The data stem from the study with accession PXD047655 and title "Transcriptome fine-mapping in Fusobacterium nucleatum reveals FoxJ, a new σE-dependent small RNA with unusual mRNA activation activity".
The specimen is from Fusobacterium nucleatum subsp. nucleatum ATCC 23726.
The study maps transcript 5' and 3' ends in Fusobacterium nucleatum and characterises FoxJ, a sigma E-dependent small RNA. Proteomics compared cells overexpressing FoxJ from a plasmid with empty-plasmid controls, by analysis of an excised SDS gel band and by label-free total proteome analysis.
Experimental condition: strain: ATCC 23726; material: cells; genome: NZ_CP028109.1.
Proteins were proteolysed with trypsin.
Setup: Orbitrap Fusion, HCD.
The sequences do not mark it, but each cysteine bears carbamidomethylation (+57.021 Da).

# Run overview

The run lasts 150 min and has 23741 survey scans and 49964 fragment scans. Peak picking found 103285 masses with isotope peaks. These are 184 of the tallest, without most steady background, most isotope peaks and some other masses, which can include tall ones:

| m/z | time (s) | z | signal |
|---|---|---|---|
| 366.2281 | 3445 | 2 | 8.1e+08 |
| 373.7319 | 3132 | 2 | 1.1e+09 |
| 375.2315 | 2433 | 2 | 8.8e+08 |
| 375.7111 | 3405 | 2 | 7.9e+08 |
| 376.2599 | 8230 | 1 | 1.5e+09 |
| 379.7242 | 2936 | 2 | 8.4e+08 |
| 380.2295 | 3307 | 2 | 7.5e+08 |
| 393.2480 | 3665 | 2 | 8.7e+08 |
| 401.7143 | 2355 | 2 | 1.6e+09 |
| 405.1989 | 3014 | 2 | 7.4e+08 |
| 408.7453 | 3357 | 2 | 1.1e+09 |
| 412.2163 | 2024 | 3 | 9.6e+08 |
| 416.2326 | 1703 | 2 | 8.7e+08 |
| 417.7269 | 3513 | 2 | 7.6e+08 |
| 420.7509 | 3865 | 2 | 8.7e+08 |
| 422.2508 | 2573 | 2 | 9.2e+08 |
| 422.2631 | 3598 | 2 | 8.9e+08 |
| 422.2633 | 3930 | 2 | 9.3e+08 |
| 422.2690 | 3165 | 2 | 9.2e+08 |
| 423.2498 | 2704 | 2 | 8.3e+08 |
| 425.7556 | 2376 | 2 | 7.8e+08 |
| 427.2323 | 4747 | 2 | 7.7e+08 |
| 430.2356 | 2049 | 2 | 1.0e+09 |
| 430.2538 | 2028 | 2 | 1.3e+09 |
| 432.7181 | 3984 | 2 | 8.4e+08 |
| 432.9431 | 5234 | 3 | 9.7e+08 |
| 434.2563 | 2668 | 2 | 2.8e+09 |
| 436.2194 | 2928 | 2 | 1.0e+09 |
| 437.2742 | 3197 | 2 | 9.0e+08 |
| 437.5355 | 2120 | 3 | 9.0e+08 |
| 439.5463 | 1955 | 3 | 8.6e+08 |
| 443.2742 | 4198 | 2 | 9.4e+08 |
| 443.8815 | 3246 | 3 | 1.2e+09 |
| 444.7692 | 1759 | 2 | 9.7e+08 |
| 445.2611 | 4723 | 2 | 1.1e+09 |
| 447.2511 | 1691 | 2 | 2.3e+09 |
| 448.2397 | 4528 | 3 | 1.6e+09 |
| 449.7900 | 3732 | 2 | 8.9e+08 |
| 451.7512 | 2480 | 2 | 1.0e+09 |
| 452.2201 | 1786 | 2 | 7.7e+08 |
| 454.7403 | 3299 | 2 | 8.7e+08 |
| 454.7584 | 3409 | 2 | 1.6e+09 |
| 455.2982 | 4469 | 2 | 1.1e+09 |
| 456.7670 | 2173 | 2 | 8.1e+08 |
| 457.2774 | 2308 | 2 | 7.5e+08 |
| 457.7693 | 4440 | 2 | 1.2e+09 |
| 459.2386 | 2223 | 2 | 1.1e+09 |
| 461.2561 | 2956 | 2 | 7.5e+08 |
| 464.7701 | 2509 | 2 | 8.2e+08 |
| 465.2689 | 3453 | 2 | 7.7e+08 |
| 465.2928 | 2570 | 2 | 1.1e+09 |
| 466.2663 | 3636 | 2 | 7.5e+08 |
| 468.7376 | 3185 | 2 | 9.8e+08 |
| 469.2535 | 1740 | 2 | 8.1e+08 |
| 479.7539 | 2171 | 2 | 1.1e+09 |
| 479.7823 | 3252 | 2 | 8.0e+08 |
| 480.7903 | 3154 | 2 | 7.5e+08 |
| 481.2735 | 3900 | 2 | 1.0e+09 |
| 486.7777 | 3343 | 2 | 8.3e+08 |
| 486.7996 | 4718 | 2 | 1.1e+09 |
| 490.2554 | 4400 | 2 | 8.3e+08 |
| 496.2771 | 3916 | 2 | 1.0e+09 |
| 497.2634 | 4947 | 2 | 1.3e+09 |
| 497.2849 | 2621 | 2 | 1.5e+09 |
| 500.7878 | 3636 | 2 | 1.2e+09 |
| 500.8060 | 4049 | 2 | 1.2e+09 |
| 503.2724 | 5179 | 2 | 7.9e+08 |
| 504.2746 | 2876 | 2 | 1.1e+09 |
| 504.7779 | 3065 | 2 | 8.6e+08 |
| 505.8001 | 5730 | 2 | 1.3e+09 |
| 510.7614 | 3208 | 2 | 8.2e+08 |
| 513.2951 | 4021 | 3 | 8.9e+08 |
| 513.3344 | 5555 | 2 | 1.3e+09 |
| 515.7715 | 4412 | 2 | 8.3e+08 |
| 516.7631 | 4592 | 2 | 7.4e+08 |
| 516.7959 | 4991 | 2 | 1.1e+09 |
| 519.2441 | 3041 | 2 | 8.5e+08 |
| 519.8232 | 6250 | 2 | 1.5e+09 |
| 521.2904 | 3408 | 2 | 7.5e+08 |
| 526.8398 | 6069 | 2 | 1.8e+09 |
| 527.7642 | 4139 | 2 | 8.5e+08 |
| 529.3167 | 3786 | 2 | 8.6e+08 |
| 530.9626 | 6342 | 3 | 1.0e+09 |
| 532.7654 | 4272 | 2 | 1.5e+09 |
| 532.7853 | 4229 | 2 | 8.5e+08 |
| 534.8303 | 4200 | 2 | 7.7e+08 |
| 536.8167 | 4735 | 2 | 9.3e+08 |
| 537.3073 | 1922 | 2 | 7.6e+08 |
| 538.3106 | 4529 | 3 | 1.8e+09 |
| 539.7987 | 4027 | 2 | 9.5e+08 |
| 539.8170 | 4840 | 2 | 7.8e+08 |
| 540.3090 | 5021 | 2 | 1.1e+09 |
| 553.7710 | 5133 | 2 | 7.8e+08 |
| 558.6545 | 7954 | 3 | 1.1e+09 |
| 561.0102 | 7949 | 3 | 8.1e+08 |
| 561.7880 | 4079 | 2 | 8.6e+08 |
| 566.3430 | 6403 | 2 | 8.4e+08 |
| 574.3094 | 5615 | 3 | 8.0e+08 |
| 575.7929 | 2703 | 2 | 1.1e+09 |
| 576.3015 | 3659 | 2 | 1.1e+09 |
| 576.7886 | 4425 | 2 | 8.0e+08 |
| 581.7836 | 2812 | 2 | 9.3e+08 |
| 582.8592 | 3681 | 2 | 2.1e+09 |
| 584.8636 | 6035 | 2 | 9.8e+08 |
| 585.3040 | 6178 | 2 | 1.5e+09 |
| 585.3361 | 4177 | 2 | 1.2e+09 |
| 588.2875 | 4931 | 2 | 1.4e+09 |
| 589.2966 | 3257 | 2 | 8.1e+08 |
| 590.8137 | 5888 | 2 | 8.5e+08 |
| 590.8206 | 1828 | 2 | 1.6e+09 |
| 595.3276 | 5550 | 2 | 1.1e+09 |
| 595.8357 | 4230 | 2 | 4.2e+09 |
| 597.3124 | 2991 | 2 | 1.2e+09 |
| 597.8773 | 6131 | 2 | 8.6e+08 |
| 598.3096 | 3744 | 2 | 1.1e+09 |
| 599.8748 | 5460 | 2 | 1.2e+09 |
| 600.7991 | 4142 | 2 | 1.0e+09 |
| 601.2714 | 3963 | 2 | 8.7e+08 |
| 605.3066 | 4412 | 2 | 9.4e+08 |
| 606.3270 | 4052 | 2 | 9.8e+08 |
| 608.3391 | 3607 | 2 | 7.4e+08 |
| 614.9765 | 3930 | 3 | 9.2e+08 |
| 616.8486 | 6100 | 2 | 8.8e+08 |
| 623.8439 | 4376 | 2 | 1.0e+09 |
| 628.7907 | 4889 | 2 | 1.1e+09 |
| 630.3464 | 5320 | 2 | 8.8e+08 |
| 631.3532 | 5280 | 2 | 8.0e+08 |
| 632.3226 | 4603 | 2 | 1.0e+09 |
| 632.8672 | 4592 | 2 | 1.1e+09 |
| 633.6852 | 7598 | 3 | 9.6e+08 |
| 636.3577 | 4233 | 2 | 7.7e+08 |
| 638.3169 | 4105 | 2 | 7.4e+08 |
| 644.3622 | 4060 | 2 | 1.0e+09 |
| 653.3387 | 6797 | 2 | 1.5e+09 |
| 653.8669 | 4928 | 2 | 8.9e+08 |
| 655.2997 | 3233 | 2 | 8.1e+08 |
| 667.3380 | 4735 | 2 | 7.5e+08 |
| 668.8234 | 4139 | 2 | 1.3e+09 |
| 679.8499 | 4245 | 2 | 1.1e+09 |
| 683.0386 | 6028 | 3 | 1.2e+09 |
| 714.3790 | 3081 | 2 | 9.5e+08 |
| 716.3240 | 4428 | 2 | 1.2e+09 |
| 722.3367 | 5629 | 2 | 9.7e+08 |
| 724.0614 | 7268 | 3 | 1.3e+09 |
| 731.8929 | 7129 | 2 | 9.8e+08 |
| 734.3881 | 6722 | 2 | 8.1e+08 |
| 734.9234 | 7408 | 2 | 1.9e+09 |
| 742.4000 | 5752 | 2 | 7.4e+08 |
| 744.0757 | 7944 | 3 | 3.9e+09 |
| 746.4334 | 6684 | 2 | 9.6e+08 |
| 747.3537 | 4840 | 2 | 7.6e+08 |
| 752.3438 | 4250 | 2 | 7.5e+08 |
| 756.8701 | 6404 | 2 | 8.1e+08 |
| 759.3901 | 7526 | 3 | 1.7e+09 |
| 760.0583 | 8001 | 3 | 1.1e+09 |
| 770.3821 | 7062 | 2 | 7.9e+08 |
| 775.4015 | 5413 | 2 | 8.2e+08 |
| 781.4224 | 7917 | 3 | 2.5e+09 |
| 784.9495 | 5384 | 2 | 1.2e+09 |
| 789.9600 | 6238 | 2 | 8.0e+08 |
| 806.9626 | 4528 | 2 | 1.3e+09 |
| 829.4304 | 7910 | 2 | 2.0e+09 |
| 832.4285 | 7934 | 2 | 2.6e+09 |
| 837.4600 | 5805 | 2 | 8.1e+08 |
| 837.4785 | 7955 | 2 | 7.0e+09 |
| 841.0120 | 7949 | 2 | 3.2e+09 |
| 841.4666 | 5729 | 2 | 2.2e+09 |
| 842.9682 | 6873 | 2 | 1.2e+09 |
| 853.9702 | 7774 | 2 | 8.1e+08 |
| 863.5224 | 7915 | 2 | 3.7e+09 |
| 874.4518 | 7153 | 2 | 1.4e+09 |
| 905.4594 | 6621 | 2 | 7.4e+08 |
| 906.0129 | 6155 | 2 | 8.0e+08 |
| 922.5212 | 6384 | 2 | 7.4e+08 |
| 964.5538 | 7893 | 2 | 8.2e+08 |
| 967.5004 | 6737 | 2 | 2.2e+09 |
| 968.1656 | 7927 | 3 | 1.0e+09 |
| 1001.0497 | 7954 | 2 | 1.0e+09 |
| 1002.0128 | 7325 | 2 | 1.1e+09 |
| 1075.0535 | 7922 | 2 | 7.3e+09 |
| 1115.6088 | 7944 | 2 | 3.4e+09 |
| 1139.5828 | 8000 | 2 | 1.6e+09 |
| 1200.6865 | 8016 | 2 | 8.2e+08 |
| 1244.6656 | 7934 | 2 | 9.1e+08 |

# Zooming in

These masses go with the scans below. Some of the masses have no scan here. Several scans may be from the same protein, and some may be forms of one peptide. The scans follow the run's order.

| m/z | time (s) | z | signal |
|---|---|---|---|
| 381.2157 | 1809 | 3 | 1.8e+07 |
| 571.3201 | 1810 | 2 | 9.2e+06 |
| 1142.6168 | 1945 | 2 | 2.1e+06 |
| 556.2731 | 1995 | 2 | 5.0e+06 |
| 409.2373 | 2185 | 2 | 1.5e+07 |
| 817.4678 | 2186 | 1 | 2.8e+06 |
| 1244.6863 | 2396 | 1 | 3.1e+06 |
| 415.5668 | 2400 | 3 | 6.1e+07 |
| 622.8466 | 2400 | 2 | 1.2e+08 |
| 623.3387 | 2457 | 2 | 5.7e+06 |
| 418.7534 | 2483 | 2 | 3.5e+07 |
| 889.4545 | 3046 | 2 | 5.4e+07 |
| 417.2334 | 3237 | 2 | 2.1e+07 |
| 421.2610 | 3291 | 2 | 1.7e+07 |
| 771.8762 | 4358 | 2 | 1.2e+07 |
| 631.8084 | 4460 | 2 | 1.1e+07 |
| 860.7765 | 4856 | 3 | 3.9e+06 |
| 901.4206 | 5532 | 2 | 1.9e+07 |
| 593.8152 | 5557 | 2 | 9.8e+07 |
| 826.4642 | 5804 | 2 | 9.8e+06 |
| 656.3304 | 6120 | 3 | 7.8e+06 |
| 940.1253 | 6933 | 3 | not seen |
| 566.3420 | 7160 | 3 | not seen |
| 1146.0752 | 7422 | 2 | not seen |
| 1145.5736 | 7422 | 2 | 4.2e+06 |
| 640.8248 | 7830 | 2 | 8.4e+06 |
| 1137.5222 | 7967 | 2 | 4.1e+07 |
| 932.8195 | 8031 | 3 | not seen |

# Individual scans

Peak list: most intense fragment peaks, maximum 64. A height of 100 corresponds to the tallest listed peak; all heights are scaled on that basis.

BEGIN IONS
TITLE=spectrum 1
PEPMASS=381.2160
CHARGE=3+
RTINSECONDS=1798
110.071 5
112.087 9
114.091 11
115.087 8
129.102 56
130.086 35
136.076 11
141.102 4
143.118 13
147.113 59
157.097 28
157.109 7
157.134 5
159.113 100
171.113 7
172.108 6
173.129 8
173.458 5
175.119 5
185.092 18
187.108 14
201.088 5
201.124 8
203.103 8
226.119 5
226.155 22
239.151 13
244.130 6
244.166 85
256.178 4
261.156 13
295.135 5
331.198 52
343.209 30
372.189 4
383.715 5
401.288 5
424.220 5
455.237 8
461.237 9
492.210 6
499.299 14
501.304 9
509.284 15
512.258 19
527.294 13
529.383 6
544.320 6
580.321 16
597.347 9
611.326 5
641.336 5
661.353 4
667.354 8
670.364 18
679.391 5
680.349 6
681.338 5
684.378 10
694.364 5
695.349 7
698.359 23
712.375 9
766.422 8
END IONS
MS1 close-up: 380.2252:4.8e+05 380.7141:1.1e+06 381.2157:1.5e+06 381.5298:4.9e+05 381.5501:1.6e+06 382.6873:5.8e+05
What each peak is: 147.113 (y1), 244.166 (y2), 331.198 (y3), 501.304 (y5), 187.108 (b2), 343.209 (b3), 172.108 (b3²⁺), 527.294 (b5), 641.336 (b6), 698.359 (b7), 129.102 (y1-H2O), 130.086 (y1-NH3), 226.155 (y2-H2O), 157.097 (y3-H2O²⁺), 509.284 (b5-H2O), 680.349 (b7-H2O), 681.338 (b7-NH3), 159.113 (a2), 499.299 (a5), 670.364 (a7), 143.118 (internal-GI-CO), 171.113 (internal-GI), 173.129 (internal-IS-CO), 185.092 (internal-PS), 201.124 (internal-IS), 256.178 (internal-VR), 372.189 (internal-SNGI), 455.237 (internal-RPSN), 112.087 (Imm-R-NH3)
Candidates:
1. SVRPSNGISPK | high, 99%

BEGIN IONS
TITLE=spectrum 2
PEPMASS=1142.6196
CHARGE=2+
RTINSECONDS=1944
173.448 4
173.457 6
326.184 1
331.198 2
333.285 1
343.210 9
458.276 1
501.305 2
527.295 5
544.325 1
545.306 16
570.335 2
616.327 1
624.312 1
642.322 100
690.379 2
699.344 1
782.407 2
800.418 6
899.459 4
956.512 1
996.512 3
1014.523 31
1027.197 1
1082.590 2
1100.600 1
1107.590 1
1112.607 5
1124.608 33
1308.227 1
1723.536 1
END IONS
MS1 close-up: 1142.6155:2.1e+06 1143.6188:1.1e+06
What each peak is: 343.210 (b3), 527.295 (b5), 642.322 (b6), 699.344 (b7), 899.459 (b9), 996.512 (b10), 1124.608 (b11), 326.184 (b3-NH3), 624.312 (b6-H2O), 1107.590 (b11-NH3)
Candidates:
1. SVRPSN(deam)GISPKFYYEIIGKK | fairly high, 90%

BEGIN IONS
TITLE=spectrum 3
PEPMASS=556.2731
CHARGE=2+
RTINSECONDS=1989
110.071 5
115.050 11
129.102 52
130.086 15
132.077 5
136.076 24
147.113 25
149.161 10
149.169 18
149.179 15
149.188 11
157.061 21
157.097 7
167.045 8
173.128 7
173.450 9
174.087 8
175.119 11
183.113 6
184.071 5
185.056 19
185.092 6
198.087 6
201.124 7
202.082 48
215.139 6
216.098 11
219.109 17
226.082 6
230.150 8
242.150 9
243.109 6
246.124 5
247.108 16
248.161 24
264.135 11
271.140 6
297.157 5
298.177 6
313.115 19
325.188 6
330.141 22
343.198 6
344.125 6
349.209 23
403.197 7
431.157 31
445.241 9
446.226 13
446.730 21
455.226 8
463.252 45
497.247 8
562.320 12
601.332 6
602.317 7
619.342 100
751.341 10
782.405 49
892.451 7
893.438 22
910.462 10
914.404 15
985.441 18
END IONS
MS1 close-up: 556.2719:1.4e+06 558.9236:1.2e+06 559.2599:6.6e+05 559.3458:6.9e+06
What each peak is: 147.113 (y1), 248.161 (y2), 349.209 (y3), 463.252 (y4), 562.320 (y5), 619.342 (y6), 782.405 (y7), 910.462 (y8), 202.082 (b2), 330.141 (b3), 129.102 (y1-H2O), 130.086 (y1-NH3), 230.150 (y2-H2O), 445.241 (y4-H2O), 446.226 (y4-NH3), 601.332 (y6-H2O), 602.317 (y6-NH3), 892.451 (y8-H2O), 893.438 (y8-NH3), 446.730 (y8-H2O²⁺), 184.071 (b2-H2O), 185.056 (b2-NH3), 313.115 (b3-NH3), 174.087 (a2), 157.097 (internal-GV), 198.087 (internal-NT-H2O), 216.098 (internal-NT), 243.109 (internal-NQ), 271.140 (internal-GVN), 136.076 (Imm-Y)
Candidates:
1. SNQYGVNTTK | high, 99%

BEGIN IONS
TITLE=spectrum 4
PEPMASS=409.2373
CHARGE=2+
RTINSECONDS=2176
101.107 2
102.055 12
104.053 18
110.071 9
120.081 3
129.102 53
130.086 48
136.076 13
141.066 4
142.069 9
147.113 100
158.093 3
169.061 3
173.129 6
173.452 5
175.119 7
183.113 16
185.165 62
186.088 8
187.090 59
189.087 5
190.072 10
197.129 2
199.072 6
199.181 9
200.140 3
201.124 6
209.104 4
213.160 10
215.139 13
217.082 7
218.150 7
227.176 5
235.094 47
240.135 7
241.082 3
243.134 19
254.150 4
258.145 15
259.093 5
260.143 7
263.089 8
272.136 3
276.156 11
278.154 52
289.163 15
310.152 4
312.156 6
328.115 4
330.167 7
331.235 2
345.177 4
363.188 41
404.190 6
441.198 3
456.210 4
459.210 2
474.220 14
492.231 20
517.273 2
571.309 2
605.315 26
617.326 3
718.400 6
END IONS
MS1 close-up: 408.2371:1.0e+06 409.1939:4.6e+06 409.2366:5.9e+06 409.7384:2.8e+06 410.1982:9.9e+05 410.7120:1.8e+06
What each peak is: 147.113 (y1), 276.156 (y2), 363.188 (y3), 492.231 (y4), 605.315 (y5), 718.400 (y6), 213.160 (b2), 129.102 (y1-H2O), 130.086 (y1-NH3), 258.145 (y2-H2O), 345.177 (y3-H2O), 474.220 (y4-H2O), 185.165 (a2), 189.087 (internal-ES-CO), 199.072 (internal-ES-H2O), 199.181 (internal-II-CO), 215.139 (internal-IE-CO), 217.082 (internal-ES), 227.176 (internal-II), 243.134 (internal-IE), 312.156 (internal-IES-H2O), 330.167 (internal-IES), 459.210 (internal-IESE), 101.107 (Imm-K), 102.055 (Imm-E)
Candidates:
1. VIIESEK | high, 99%

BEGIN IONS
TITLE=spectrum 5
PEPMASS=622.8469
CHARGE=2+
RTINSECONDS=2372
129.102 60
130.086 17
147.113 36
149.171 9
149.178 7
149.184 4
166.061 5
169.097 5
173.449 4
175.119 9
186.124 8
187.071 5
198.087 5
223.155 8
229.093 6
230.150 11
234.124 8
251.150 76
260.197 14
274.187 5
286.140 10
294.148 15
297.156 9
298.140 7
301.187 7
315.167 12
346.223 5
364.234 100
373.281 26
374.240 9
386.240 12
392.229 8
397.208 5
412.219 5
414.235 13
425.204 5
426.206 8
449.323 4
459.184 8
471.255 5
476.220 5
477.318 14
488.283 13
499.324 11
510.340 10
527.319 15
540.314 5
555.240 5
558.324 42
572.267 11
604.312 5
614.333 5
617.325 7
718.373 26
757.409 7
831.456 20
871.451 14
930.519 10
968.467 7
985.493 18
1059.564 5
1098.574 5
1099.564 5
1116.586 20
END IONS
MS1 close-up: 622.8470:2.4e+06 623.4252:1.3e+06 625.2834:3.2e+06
What each peak is: 147.113 (y1), 260.197 (y2), 374.240 (y3), 488.283 (y4), 617.325 (y5), 718.373 (y6), 831.456 (y7), 930.519 (y8), 1059.564 (y9), 1116.586 (y10), 186.124 (b2), 315.167 (b3), 414.235 (b4), 527.319 (b5), 757.409 (b7), 871.451 (b8), 985.493 (b9), 1098.574 (b10), 129.102 (y1-H2O), 130.086 (y1-NH3), 471.255 (y4-NH3), 1099.564 (y10-NH3), 169.097 (b2-NH3), 297.156 (b3-H2O), 298.140 (b3-NH3), 397.208 (b4-NH3), 968.467 (b9-NH3), 386.240 (a4), 499.324 (a5), 614.333 (precursor-NH3²⁺), 286.140 (internal-GEV), 459.184 (internal-TENN)
Candidates:
1. KGEVITENNIK | high, 99%

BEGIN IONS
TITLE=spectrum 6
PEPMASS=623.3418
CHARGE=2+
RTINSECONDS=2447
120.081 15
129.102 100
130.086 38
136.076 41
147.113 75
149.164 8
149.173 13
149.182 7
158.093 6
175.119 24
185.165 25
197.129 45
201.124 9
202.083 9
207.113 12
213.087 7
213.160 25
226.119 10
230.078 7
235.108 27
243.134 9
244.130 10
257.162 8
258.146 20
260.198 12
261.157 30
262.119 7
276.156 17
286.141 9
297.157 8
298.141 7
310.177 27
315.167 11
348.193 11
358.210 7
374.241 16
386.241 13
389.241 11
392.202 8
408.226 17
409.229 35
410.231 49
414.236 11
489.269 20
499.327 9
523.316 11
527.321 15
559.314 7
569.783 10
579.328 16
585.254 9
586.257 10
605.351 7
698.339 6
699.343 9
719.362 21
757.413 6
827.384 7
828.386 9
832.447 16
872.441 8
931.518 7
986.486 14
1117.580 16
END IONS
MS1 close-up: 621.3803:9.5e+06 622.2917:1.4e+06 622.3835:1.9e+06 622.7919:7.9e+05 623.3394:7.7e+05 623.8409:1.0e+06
Relative to scan 5, the neutral mass is about 0.99 Da heavier. Shared peaks include that scan's b3, b4, b5, b7, y1, y2 and y3. Shifted by that mass: that scan's b8 to 872.441, b9 to 986.486, y4 to 489.269, y6 to 719.362, y7 to 832.447.
What each peak is: 147.113 (y1), 260.198 (y2), 374.241 (y3), 489.269 (y4), 719.362 (y6), 832.447 (y7), 931.518 (y8), 1117.580 (y10), 315.167 (b3), 414.236 (b4), 527.321 (b5), 757.413 (b7), 872.441 (b8), 986.486 (b9), 129.102 (y1-H2O), 130.086 (y1-NH3), 297.157 (b3-H2O), 298.141 (b3-NH3), 386.241 (a4), 499.327 (a5), 286.141 (internal-GEV)
Candidates:
1. KGEVITEN(deam)NIK | high, 99%

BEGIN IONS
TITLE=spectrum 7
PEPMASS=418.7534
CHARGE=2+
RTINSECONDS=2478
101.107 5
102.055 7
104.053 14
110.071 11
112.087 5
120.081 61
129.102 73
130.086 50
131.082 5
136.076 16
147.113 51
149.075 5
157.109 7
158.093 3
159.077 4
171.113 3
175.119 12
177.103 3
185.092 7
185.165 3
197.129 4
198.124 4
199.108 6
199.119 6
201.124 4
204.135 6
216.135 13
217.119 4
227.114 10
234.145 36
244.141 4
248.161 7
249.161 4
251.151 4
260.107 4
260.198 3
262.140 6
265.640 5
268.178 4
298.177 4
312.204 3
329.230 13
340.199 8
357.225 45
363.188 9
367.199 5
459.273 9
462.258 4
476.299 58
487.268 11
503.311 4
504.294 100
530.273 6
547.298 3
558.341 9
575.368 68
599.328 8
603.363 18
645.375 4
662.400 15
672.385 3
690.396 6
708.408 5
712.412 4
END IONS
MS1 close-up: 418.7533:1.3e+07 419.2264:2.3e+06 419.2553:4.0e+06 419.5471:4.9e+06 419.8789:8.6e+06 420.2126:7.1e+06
What each peak is: 147.113 (y1), 234.145 (y2), 244.141 (b2), 357.225 (b3), 504.294 (b4), 603.363 (b5), 690.396 (b6), 129.102 (y1-H2O), 130.086 (y1-NH3), 216.135 (y2-H2O), 217.119 (y2-NH3), 227.114 (b2-NH3), 340.199 (b3-NH3), 487.268 (b4-NH3), 672.385 (b6-H2O), 329.230 (a3), 476.299 (a4), 575.368 (a5), 662.400 (a6), 201.124 (internal-SL), 101.107 (Imm-K), 112.087 (Imm-R-NH3), 120.081 (Imm-F)
Candidates:
1. RSLFVSK | high, 99%

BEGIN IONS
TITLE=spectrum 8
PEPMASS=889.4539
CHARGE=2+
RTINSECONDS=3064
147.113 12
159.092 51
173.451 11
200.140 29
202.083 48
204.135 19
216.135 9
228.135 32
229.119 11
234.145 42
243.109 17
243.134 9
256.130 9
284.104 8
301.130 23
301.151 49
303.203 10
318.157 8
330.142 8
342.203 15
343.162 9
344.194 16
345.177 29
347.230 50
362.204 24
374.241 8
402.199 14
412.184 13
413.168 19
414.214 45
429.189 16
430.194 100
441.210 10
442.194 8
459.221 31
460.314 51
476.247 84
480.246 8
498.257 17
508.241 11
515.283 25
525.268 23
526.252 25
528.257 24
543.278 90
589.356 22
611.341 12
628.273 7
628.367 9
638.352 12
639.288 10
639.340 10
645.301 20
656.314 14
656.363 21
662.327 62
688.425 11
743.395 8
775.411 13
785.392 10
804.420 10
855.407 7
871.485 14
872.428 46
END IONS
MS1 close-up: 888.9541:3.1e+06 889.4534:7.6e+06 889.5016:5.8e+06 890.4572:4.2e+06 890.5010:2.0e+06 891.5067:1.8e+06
What each peak is: no assignments
Candidates: none found

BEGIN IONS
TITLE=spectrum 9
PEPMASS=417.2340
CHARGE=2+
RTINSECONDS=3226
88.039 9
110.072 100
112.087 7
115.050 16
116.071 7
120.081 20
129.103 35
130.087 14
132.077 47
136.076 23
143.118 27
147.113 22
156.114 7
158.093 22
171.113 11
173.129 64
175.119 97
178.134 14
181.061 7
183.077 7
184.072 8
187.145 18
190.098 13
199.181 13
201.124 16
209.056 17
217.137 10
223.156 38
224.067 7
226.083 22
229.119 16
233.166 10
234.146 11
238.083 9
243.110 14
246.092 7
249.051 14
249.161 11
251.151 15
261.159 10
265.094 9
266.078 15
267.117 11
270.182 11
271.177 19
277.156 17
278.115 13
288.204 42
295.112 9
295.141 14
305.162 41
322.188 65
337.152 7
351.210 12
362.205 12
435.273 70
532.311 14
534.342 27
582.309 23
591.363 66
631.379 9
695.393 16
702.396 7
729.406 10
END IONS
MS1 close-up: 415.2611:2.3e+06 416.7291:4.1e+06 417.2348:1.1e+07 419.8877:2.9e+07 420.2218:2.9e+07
What each peak is: 175.119 (y1), 322.188 (y2), 435.273 (y3), 534.342 (y4), 591.363 (y5), 243.110 (b2), 158.093 (y1-NH3), 305.162 (y2-NH3), 702.396 (y6-NH3), 226.083 (b2-NH3), 270.182 (internal-GVI), 112.087 (Imm-R-NH3), 120.081 (Imm-F)
Candidates:
1. NQGVIFR | high, 99%

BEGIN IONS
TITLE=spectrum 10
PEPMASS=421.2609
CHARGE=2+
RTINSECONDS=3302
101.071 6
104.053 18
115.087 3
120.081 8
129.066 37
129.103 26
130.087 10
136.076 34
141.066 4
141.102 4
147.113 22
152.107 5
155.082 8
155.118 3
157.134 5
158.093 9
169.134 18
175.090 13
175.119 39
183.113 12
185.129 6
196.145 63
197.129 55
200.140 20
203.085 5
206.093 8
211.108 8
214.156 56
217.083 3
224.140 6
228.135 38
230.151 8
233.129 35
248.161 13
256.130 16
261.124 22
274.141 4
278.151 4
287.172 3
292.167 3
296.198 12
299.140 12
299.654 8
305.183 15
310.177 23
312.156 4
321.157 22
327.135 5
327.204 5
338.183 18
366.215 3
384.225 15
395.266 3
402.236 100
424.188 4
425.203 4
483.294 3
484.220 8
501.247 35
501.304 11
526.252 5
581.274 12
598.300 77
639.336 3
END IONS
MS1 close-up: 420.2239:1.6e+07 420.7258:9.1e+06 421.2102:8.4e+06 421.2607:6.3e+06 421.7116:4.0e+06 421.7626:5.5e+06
What each peak is: 147.113 (y1), 248.161 (y2), 305.183 (y3), 402.236 (y4), 501.304 (y5), 228.135 (b2), 129.103 (y1-H2O), 130.087 (y1-NH3), 230.151 (y2-H2O), 287.172 (y3-H2O), 384.225 (y4-H2O), 483.294 (y5-H2O), 211.108 (b2-NH3), 200.140 (a2), 256.130 (internal-PGT), 327.204 (internal-NIV)
Candidates:
1. INIVPGTK | high, 99%

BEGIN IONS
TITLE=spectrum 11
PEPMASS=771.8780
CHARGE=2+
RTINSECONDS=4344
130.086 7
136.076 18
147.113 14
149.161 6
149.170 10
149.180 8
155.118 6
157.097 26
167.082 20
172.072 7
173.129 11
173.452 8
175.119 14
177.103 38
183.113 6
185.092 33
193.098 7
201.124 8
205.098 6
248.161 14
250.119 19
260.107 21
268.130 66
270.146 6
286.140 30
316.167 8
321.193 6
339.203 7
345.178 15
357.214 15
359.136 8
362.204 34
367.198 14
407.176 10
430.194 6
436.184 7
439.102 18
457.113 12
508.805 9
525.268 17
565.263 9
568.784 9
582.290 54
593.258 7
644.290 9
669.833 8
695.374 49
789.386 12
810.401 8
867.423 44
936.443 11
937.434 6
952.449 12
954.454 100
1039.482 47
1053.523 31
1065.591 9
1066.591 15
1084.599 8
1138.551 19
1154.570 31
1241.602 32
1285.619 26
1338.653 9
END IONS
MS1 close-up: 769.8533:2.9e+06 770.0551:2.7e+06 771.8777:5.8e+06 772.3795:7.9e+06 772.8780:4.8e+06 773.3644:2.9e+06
What each peak is: 147.113 (y1), 248.161 (y2), 362.204 (y3), 525.268 (y4), 582.290 (y5), 695.374 (y6), 810.401 (y7), 867.423 (y8), 954.454 (y9), 1053.523 (y10), 1154.570 (y11), 1241.602 (y12), 1338.653 (y13), 669.833 (y13²⁺), 205.098 (b2), 130.086 (y1-NH3), 345.178 (y3-NH3), 565.263 (y5-NH3), 936.443 (y9-H2O), 937.434 (y9-NH3), 568.784 (y11-H2O²⁺), 177.103 (a2), 157.097 (internal-PS-CO), 167.082 (internal-PS-H2O), 173.129 (internal-TV-CO), 183.113 (internal-TV-H2O), 185.092 (internal-PS), 201.124 (internal-TV), 268.130 (internal-PST-H2O), 286.140 (internal-PST), 436.184 (internal-GYNT), 136.076 (Imm-Y)
Candidates:
1. GFPSTVSGDIGYNTK | high, 99%
Likely also present: VCFVSYNSNEGIR/2 at m/z 772.86, with 175.119 (y1), 260.107 (b2), 407.176 (b3), 789.386 (y7), 952.449 (y8), 1039.482 (y9), 1138.551 (y10), 1285.619 (y11)

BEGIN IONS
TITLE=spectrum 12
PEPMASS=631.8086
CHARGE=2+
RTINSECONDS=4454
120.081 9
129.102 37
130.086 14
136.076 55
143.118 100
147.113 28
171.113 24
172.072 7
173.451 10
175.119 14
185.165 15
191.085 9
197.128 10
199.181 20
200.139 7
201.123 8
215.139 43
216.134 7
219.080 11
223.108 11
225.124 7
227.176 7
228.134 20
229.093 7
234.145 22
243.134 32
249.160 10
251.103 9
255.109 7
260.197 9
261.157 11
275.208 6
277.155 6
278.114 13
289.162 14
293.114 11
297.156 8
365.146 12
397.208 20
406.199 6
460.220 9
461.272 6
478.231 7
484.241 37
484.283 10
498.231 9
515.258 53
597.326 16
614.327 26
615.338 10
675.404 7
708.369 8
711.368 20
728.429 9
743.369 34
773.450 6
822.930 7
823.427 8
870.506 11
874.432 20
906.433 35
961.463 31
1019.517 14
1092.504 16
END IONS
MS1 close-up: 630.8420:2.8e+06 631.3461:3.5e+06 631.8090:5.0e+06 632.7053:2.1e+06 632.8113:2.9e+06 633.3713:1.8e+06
What each peak is: 147.113 (y1), 234.145 (y2), 397.208 (y3), 484.241 (y4), 597.326 (y5), 711.368 (y6), 874.432 (y7), 961.463 (y8), 1092.504 (y9), 171.113 (b2), 129.102 (y1-H2O), 130.086 (y1-NH3), 216.134 (y2-H2O), 143.118 (a2), 365.146 (internal-SYN), 478.231 (internal-SYNL), 136.076 (Imm-Y)
Candidates:
1. GIMSYNLSYSK | high, 99%

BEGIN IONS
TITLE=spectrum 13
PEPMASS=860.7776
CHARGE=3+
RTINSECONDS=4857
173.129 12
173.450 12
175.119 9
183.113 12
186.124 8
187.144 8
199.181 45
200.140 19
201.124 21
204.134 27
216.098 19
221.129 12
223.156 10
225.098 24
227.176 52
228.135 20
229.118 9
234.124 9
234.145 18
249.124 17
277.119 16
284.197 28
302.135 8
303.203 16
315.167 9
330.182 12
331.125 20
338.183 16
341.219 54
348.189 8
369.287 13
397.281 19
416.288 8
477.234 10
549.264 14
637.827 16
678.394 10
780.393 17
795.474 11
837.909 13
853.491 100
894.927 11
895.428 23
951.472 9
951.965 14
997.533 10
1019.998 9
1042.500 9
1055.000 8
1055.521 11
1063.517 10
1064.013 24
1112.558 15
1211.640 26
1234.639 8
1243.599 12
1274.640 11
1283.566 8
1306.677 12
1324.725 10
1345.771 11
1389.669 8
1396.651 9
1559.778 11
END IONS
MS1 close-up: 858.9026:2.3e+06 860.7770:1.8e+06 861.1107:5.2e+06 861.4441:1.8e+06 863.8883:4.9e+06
What each peak is: 234.145 (y2), 348.189 (y3), 549.264 (y5), 1274.640 (y11), 637.827 (y11²⁺), 1389.669 (y12), 1559.778 (y14), 780.393 (y14²⁺), 894.927 (y16²⁺), 951.472 (y17²⁺), 1019.998 (y18²⁺), 1063.517 (y19²⁺), 227.176 (b2), 341.219 (b3), 678.394 (b6), 1055.000 (y19-NH3²⁺), 199.181 (a2), 315.167 (internal-NIS), 331.125 (internal-ESN), 338.183 (internal-ISH), 895.428 (y16²⁺+i), 951.965 (y17²⁺+i), 1064.013 (y19²⁺+i)
Candidates:
1. ILNISHIDNGIDNLNRVESNNSK with an M+1 precursor | low, 55%
2. ILNISHIDN(deam)GIDNLNRVESNNSK | low, 45%
A deamidated peptide is hard to tell from a heavier isotope of the unmodified one.

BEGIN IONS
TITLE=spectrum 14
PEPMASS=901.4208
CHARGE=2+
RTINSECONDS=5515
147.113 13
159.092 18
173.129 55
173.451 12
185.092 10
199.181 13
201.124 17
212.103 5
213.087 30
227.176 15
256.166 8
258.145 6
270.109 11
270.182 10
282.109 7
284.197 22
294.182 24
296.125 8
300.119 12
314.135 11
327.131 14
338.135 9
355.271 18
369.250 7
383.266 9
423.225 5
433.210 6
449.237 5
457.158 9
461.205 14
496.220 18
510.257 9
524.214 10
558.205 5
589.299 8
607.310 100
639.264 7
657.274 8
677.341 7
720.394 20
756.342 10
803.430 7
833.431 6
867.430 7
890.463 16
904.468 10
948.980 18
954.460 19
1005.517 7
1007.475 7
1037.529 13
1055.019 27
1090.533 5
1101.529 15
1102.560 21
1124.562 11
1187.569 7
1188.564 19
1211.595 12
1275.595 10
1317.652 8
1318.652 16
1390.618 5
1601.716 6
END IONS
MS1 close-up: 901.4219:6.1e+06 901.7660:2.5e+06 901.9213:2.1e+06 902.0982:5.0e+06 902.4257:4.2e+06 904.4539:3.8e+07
What each peak is: 147.113 (y1), 294.182 (y2), 423.225 (y3), 510.257 (y4), 607.310 (y5), 720.394 (y6), 867.430 (y7), 954.460 (y8), 1101.529 (y9), 1188.564 (y10), 1275.595 (y11), 1390.618 (y12), 1601.716 (y15), 201.124 (b2), 258.145 (b3), 589.299 (y5-H2O), 803.430 (y7-CH4SO), 890.463 (y8-CH4SO), 1037.529 (y9-CH4SO), 1124.562 (y10-CH4SO), 1211.595 (y11-CH4SO), 173.129 (a2), 212.103 (internal-GGP), 270.109 (internal-GPD), 282.109 (internal-PDS-H2O), 296.125 (internal-PSE-H2O), 300.119 (internal-PDS), 314.135 (internal-PSE), 327.131 (internal-GGPD), 461.205 (internal-PSEF)
Candidates:
1. SIGGPDSSFSM(ox)LPSEFK | high, 99%

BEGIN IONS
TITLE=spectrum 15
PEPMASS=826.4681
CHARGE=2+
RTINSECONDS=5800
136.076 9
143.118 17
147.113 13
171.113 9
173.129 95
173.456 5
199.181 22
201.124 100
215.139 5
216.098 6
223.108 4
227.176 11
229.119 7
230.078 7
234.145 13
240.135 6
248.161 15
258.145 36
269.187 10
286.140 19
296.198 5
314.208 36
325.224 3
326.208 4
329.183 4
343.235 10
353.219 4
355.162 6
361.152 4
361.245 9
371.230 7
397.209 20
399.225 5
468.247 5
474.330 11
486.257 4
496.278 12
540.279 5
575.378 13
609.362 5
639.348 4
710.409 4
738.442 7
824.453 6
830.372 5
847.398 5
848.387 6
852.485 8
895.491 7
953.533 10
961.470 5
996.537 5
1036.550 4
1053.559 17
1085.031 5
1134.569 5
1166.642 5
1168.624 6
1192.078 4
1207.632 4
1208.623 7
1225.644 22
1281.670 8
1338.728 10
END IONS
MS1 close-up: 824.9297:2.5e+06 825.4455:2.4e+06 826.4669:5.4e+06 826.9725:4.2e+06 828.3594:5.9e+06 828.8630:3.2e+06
What each peak is: 147.113 (y1), 248.161 (y2), 361.245 (y3), 474.330 (y4), 575.378 (y5), 738.442 (y6), 852.485 (y7), 953.533 (y8), 1168.624 (y10), 1225.644 (y11), 1338.728 (y12), 201.124 (b2), 314.208 (b3), 343.235 (y3-H2O), 1207.632 (y11-H2O), 1208.623 (y11-NH3), 296.198 (b3-H2O), 173.129 (a2), 143.118 (internal-LG-CO), 171.113 (internal-LG), 199.181 (internal-LI-CO), 215.139 (internal-TL), 216.098 (internal-NT), 227.176 (internal-LI), 136.076 (Imm-Y)
Candidates:
1. SLILGNTTNYTLLTK | high, 99%

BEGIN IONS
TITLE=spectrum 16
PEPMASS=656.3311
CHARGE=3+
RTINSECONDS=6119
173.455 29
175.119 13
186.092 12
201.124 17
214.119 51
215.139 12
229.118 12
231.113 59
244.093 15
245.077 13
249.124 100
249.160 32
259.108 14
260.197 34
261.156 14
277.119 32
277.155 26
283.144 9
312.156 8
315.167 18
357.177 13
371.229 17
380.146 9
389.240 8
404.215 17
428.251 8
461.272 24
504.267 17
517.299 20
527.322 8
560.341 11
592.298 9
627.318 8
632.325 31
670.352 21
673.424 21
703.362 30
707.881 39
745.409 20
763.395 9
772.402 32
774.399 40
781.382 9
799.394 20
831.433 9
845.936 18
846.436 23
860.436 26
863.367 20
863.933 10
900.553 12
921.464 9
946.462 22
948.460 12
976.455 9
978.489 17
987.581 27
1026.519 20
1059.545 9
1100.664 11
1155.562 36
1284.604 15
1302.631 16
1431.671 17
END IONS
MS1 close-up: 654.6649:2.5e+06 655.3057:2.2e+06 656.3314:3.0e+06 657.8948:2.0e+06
What each peak is: 260.197 (y2), 389.240 (y3), 504.267 (y4), 632.325 (y5), 745.409 (y6), 860.436 (y7), 707.881 (y12²⁺), 772.402 (y13²⁺), 845.936 (y14²⁺), 277.119 (b2), 371.229 (y3-H2O), 763.395 (y13-H2O²⁺), 259.108 (b2-H2O), 863.367 (b7-H2O), 976.455 (b8-H2O), 249.124 (a2), 357.177 (internal-DLQ), 846.436 (y14²⁺+i)
Candidates:
1. EFFEGDRLIDLQDEIK | high, 99%

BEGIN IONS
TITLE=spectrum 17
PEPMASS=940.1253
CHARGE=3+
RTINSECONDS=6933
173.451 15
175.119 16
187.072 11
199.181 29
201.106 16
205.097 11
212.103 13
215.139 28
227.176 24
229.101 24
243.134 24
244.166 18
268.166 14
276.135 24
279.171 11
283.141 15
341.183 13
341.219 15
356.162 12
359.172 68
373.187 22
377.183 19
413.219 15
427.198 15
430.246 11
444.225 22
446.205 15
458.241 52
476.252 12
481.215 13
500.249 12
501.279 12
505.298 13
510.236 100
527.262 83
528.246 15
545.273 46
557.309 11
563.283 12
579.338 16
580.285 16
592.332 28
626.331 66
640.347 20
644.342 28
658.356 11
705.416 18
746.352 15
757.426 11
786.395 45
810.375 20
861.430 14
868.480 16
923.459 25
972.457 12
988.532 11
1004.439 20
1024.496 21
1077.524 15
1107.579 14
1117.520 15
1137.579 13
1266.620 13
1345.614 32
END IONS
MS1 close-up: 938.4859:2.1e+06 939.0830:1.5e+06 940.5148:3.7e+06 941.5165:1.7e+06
What each peak is: 244.166 (y2), 746.352 (y7), 1004.439 (y9), 1117.520 (y10), 1345.614 (y12), 227.176 (b2), 1077.524 (b9), 341.183 (y3-NH3), 199.181 (a2)
Candidates:
1. LLFQPGEEYPGGALPMIEEGAMENPK with an M+1 precursor | fairly high, 85%

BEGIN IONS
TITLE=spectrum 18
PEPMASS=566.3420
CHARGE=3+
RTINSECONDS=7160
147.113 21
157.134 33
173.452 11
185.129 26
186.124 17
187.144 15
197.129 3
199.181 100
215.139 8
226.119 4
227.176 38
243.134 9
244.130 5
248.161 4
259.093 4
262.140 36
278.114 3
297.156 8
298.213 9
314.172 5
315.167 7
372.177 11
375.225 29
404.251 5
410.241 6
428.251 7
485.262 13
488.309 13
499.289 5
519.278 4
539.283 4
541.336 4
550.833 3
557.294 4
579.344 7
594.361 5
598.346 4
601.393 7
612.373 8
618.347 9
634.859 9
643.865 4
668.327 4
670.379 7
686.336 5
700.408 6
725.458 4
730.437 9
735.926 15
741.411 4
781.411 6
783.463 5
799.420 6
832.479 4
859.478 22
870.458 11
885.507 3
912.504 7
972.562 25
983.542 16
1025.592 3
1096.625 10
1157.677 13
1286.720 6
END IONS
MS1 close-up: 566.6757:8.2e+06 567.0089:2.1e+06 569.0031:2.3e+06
What each peak is: 147.113 (y1), 262.140 (y2), 375.225 (y3), 488.309 (y4), 601.393 (y5), 730.437 (y6), 859.478 (y7), 972.562 (y8), 550.833 (y9²⁺), 1157.677 (y10), 579.344 (y10²⁺), 1286.720 (y11), 643.865 (y11²⁺), 700.408 (y12²⁺), 735.926 (y13²⁺), 227.176 (b2), 298.213 (b3), 725.458 (b7), 1096.625 (b10), 244.130 (y2-H2O), 634.859 (y11-H2O²⁺), 783.463 (y14-H2O²⁺), 199.181 (a2), 157.134 (internal-IA-CO), 185.129 (internal-IA), 186.124 (internal-GK), 215.139 (internal-LE-CO), 243.134 (internal-LE), 259.093 (internal-EE), 297.156 (internal-EGK-H2O), 314.172 (internal-ALE), 315.167 (internal-EGK), 372.177 (internal-IEE), 428.251 (internal-LEGK), 485.262 (internal-IEEI)
Candidates:
1. LIALEGKIEEIILDK | high, 99%

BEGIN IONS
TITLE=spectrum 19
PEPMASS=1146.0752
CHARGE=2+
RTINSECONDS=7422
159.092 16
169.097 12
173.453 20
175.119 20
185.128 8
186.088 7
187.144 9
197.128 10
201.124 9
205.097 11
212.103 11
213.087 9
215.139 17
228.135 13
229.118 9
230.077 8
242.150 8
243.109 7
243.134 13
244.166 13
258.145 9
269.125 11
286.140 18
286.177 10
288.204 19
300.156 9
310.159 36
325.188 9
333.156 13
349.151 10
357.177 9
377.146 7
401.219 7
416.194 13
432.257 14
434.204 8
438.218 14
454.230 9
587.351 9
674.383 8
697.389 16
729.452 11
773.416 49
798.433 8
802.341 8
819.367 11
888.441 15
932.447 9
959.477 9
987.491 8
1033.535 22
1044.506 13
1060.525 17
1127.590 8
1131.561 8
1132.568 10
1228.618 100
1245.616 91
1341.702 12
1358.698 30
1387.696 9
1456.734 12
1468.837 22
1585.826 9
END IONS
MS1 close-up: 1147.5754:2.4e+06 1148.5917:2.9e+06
What each peak is: 175.119 (y1), 432.257 (y4), 674.383 (y6), 1033.535 (y9), 1245.616 (y11), 1358.698 (y12), 1585.826 (y14), 229.118 (b2), 286.140 (b3), 819.367 (b8), 932.447 (b9), 802.341 (b8-NH3), 201.124 (a2), 258.145 (a3), 230.077 (internal-N(deam)GG), 300.156 (internal-LEG), 349.151 (internal-GGFS), 377.146 (internal-N(deam)GGF)
Candidates:
1. IN(deam)GGFSQNIIPDMVELEGTVR with an M+1 precursor | fairly high, 90%

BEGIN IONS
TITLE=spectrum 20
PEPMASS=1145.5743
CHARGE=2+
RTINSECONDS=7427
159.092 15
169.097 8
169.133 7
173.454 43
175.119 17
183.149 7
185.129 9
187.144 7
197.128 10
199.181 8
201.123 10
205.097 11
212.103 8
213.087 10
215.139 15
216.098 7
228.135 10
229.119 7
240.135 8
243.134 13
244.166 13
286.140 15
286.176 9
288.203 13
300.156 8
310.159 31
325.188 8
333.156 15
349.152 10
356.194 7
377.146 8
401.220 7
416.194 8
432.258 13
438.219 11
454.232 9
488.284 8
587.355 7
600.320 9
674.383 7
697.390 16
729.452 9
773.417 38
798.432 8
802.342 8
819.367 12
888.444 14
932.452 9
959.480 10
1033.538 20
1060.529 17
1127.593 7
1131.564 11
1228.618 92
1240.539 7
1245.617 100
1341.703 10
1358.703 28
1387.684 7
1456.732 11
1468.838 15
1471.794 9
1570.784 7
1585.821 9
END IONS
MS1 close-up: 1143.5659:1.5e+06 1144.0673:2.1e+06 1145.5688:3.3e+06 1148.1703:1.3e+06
What each peak is: 175.119 (y1), 432.258 (y4), 674.383 (y6), 1033.538 (y9), 1245.617 (y11), 1358.703 (y12), 1471.794 (y13), 1585.821 (y14), 229.119 (b2), 286.140 (b3), 819.367 (b8), 932.452 (b9), 802.342 (b8-NH3), 201.123 (a2), 300.156 (internal-LEG), 349.152 (internal-GGFS), 356.194 (internal-QNI), 377.146 (internal-N(deam)GGF)
Candidates:
1. IN(deam)GGFSQNIIPDMVELEGTVR | fairly high, 95%

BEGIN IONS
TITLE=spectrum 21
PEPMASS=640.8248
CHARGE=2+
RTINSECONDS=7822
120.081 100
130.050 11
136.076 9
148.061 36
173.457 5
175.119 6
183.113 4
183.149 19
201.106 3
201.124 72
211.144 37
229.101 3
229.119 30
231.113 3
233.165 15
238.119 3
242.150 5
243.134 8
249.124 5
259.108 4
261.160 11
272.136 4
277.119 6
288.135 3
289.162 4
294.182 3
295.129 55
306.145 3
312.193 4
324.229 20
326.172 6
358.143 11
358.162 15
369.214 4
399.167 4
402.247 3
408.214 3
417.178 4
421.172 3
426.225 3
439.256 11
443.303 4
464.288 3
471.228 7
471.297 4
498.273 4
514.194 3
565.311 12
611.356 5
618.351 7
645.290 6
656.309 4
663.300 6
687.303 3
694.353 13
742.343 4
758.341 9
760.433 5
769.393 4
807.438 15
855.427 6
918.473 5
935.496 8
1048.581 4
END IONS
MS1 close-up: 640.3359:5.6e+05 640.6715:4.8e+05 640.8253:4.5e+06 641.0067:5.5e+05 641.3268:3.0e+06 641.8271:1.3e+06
What each peak is: 148.061 (y1), 295.129 (y2), 408.214 (y3), 618.351 (y5), 229.119 (b2), 358.162 (b3), 663.300 (b6), 130.050 (y1-H2O), 277.119 (y2-H2O), 645.290 (b6-H2O), 742.343 (b7-H2O), 855.427 (b8-H2O), 201.124 (a2), 183.149 (internal-PL-CO), 211.144 (internal-PL), 233.165 (internal-LF-CO), 243.134 (internal-LE), 261.160 (internal-LF), 288.135 (internal-FGT-H2O), 294.182 (internal-TPL-H2O), 306.145 (internal-FGT), 312.193 (internal-TPL), 324.229 (internal-PLL), 369.214 (internal-GTPL), 471.297 (internal-PLLF), 120.081 (Imm-F)
Candidates:
1. DLEFGTPLLFE | high, 99%

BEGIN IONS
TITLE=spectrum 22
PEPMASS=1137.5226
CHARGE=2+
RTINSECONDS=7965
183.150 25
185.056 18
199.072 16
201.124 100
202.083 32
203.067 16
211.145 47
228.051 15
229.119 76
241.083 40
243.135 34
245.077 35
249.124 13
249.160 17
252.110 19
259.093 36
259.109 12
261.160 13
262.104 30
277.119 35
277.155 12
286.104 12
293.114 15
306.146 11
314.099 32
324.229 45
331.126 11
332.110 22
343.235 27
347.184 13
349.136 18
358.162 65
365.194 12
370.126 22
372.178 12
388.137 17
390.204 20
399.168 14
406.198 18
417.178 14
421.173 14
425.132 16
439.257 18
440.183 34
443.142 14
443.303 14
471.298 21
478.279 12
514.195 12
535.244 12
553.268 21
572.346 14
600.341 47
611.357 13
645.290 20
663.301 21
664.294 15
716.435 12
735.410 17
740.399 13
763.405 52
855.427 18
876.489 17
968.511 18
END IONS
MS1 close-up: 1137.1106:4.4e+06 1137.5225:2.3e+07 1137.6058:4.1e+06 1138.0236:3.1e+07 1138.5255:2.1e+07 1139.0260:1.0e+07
Against scan 21, the neutral mass is about 993.40 Da heavier. The peaks in common include scan 21's b2, b3 and b6.
What each peak is: 262.104 (y2), 349.136 (y3), 229.119 (b2), 358.162 (b3), 663.301 (b6), 245.077 (y2-NH3), 331.126 (y3-H2O), 332.110 (y3-NH3), 645.290 (b6-H2O), 855.427 (b8-H2O), 968.511 (b9-H2O), 201.124 (a2), 306.146 (internal-FGT), 324.229 (internal-PLL), 370.126 (internal-EEE-H2O), 372.178 (internal-IEE), 388.137 (internal-EEE), 390.204 (internal-LEF), 406.198 (internal-EYI), 440.183 (internal-FEY), 471.298 (internal-PLLF), 535.244 (internal-EYIE), 553.268 (internal-LFEY), 600.341 (internal-PLLFE), 763.405 (internal-PLLFEY)
Candidates:
1. DLEFGTPLLFEYIEEESNE | fairly high, 90%

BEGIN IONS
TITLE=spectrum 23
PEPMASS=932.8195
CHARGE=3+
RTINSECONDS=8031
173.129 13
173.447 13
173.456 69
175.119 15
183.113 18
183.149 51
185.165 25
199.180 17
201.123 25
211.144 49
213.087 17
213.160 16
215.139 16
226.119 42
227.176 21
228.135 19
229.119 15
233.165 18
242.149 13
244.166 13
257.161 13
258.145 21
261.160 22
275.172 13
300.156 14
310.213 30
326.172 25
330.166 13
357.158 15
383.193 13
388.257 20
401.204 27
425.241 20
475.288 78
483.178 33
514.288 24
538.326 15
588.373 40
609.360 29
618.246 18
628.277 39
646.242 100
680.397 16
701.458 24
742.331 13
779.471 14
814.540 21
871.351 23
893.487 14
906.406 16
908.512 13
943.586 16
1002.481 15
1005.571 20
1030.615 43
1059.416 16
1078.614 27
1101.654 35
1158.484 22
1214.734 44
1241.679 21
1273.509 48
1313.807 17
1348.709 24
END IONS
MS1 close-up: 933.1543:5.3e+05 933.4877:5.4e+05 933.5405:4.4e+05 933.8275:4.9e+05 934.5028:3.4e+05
What each peak is: 275.172 (y2), 388.257 (y3), 475.288 (y4), 588.373 (y5), 701.458 (y6), 814.540 (y7), 943.586 (y8), 1030.615 (y9), 1101.654 (y10), 1214.734 (y11), 1313.807 (y12), 483.178 (b5), 646.242 (b6), 871.351 (b8), 1059.416 (b10), 1158.484 (b11), 1273.509 (b12), 742.331 (b14²⁺), 257.161 (y2-H2O), 258.145 (y2-NH3), 618.246 (a6), 310.213 (internal-PIV), 326.172 (internal-DPI), 330.166 (internal-SEI), 357.158 (internal-PQM), 401.204 (internal-IASE), 425.241 (internal-VDPI), 628.277 (internal-PQMGVD)
Candidates:
1. GCHGAYPQMGVDPIVIASEIILSLQK | high, 99%

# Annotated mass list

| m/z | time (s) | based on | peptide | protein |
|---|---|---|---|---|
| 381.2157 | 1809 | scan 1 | SVRPSNGISPK | pseI |
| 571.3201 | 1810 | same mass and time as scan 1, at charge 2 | SVRPSNGISPK | pseI |
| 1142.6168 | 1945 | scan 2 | SVRPSN(deam)GISPKFYYEIIGKK | pseI |
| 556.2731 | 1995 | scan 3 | SNQYGVNTTK | tpsB2 |
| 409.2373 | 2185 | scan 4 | VIIESEK | tpsB2 |
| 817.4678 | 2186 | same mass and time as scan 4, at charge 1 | VIIESEK | tpsB2 |
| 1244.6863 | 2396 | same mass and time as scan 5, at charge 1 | KGEVITENNIK | pseI |
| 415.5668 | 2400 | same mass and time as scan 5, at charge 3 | KGEVITENNIK | pseI |
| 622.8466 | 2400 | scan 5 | KGEVITENNIK | pseI |
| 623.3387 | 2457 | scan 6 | KGEVITEN(deam)NIK | pseI |
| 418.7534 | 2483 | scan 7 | RSLFVSK | pseI |
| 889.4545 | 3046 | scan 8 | unknown | - |
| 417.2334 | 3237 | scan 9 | NQGVIFR | tpsB2 |
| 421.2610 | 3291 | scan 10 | INIVPGTK | tpsB2 |
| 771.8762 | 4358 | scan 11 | GFPSTVSGDIGYNTK | tpsB2 |
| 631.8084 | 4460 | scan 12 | GIMSYNLSYSK | tpsB2 |
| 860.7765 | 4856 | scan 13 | ILNISHIDNGIDNLNRVESNNSK with an M+1 precursor (uncertain) | tpsB2 |
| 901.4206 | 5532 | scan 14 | SIGGPDSSFSM(ox)LPSEFK | pseI |
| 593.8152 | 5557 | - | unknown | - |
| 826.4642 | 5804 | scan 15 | SLILGNTTNYTLLTK | tpsB2 |
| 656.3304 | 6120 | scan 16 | EFFEGDRLIDLQDEIK | tpsB2 |
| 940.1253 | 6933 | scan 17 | LLFQPGEEYPGGALPMIEEGAMENPK with an M+1 precursor | Amidohydrolase (D5RCN7) |
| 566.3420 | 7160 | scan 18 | LIALEGKIEEIILDK | tpsB2 |
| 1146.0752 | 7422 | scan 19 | IN(deam)GGFSQNIIPDMVELEGTVR with an M+1 precursor | Amidohydrolase (D5RCN7) |
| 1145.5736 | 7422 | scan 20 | IN(deam)GGFSQNIIPDMVELEGTVR | Amidohydrolase (D5RCN7) |
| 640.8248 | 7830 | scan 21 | DLEFGTPLLFE | pseI |
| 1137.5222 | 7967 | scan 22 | DLEFGTPLLFEYIEEESNE | pseI |
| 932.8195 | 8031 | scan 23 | GCHGAYPQMGVDPIVIASEIILSLQK | Amidohydrolase (D5RCN7) |

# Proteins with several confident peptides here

- Scans 1, 2, 5, 6, 7, 14, 21 and 22: 7 peptides of Pseudaminic acid synthase (pseI, D5RFF8). These scans cover residues 398-414, 446-452, 456-486 and 490-508 of its 508 residues.
- Scans 3, 4, 9, 10, 11, 12, 13, 15, 16 and 18: 10 peptides of POTRA domain protein, ShlB-type (tpsB2, D5RCX9). These scans cover residues 38-53, 143-157, 177-207, 213-219, 302-326, 379-389, 438-444 and 472-486 of its 580 residues.
- Scans 17, 19, 20 and 23: 3 peptides of Amidohydrolase (HMPREF0397_0972, D5RCN7). These scans cover residues 130-155, 198-223 and 242-262 of its 394 residues.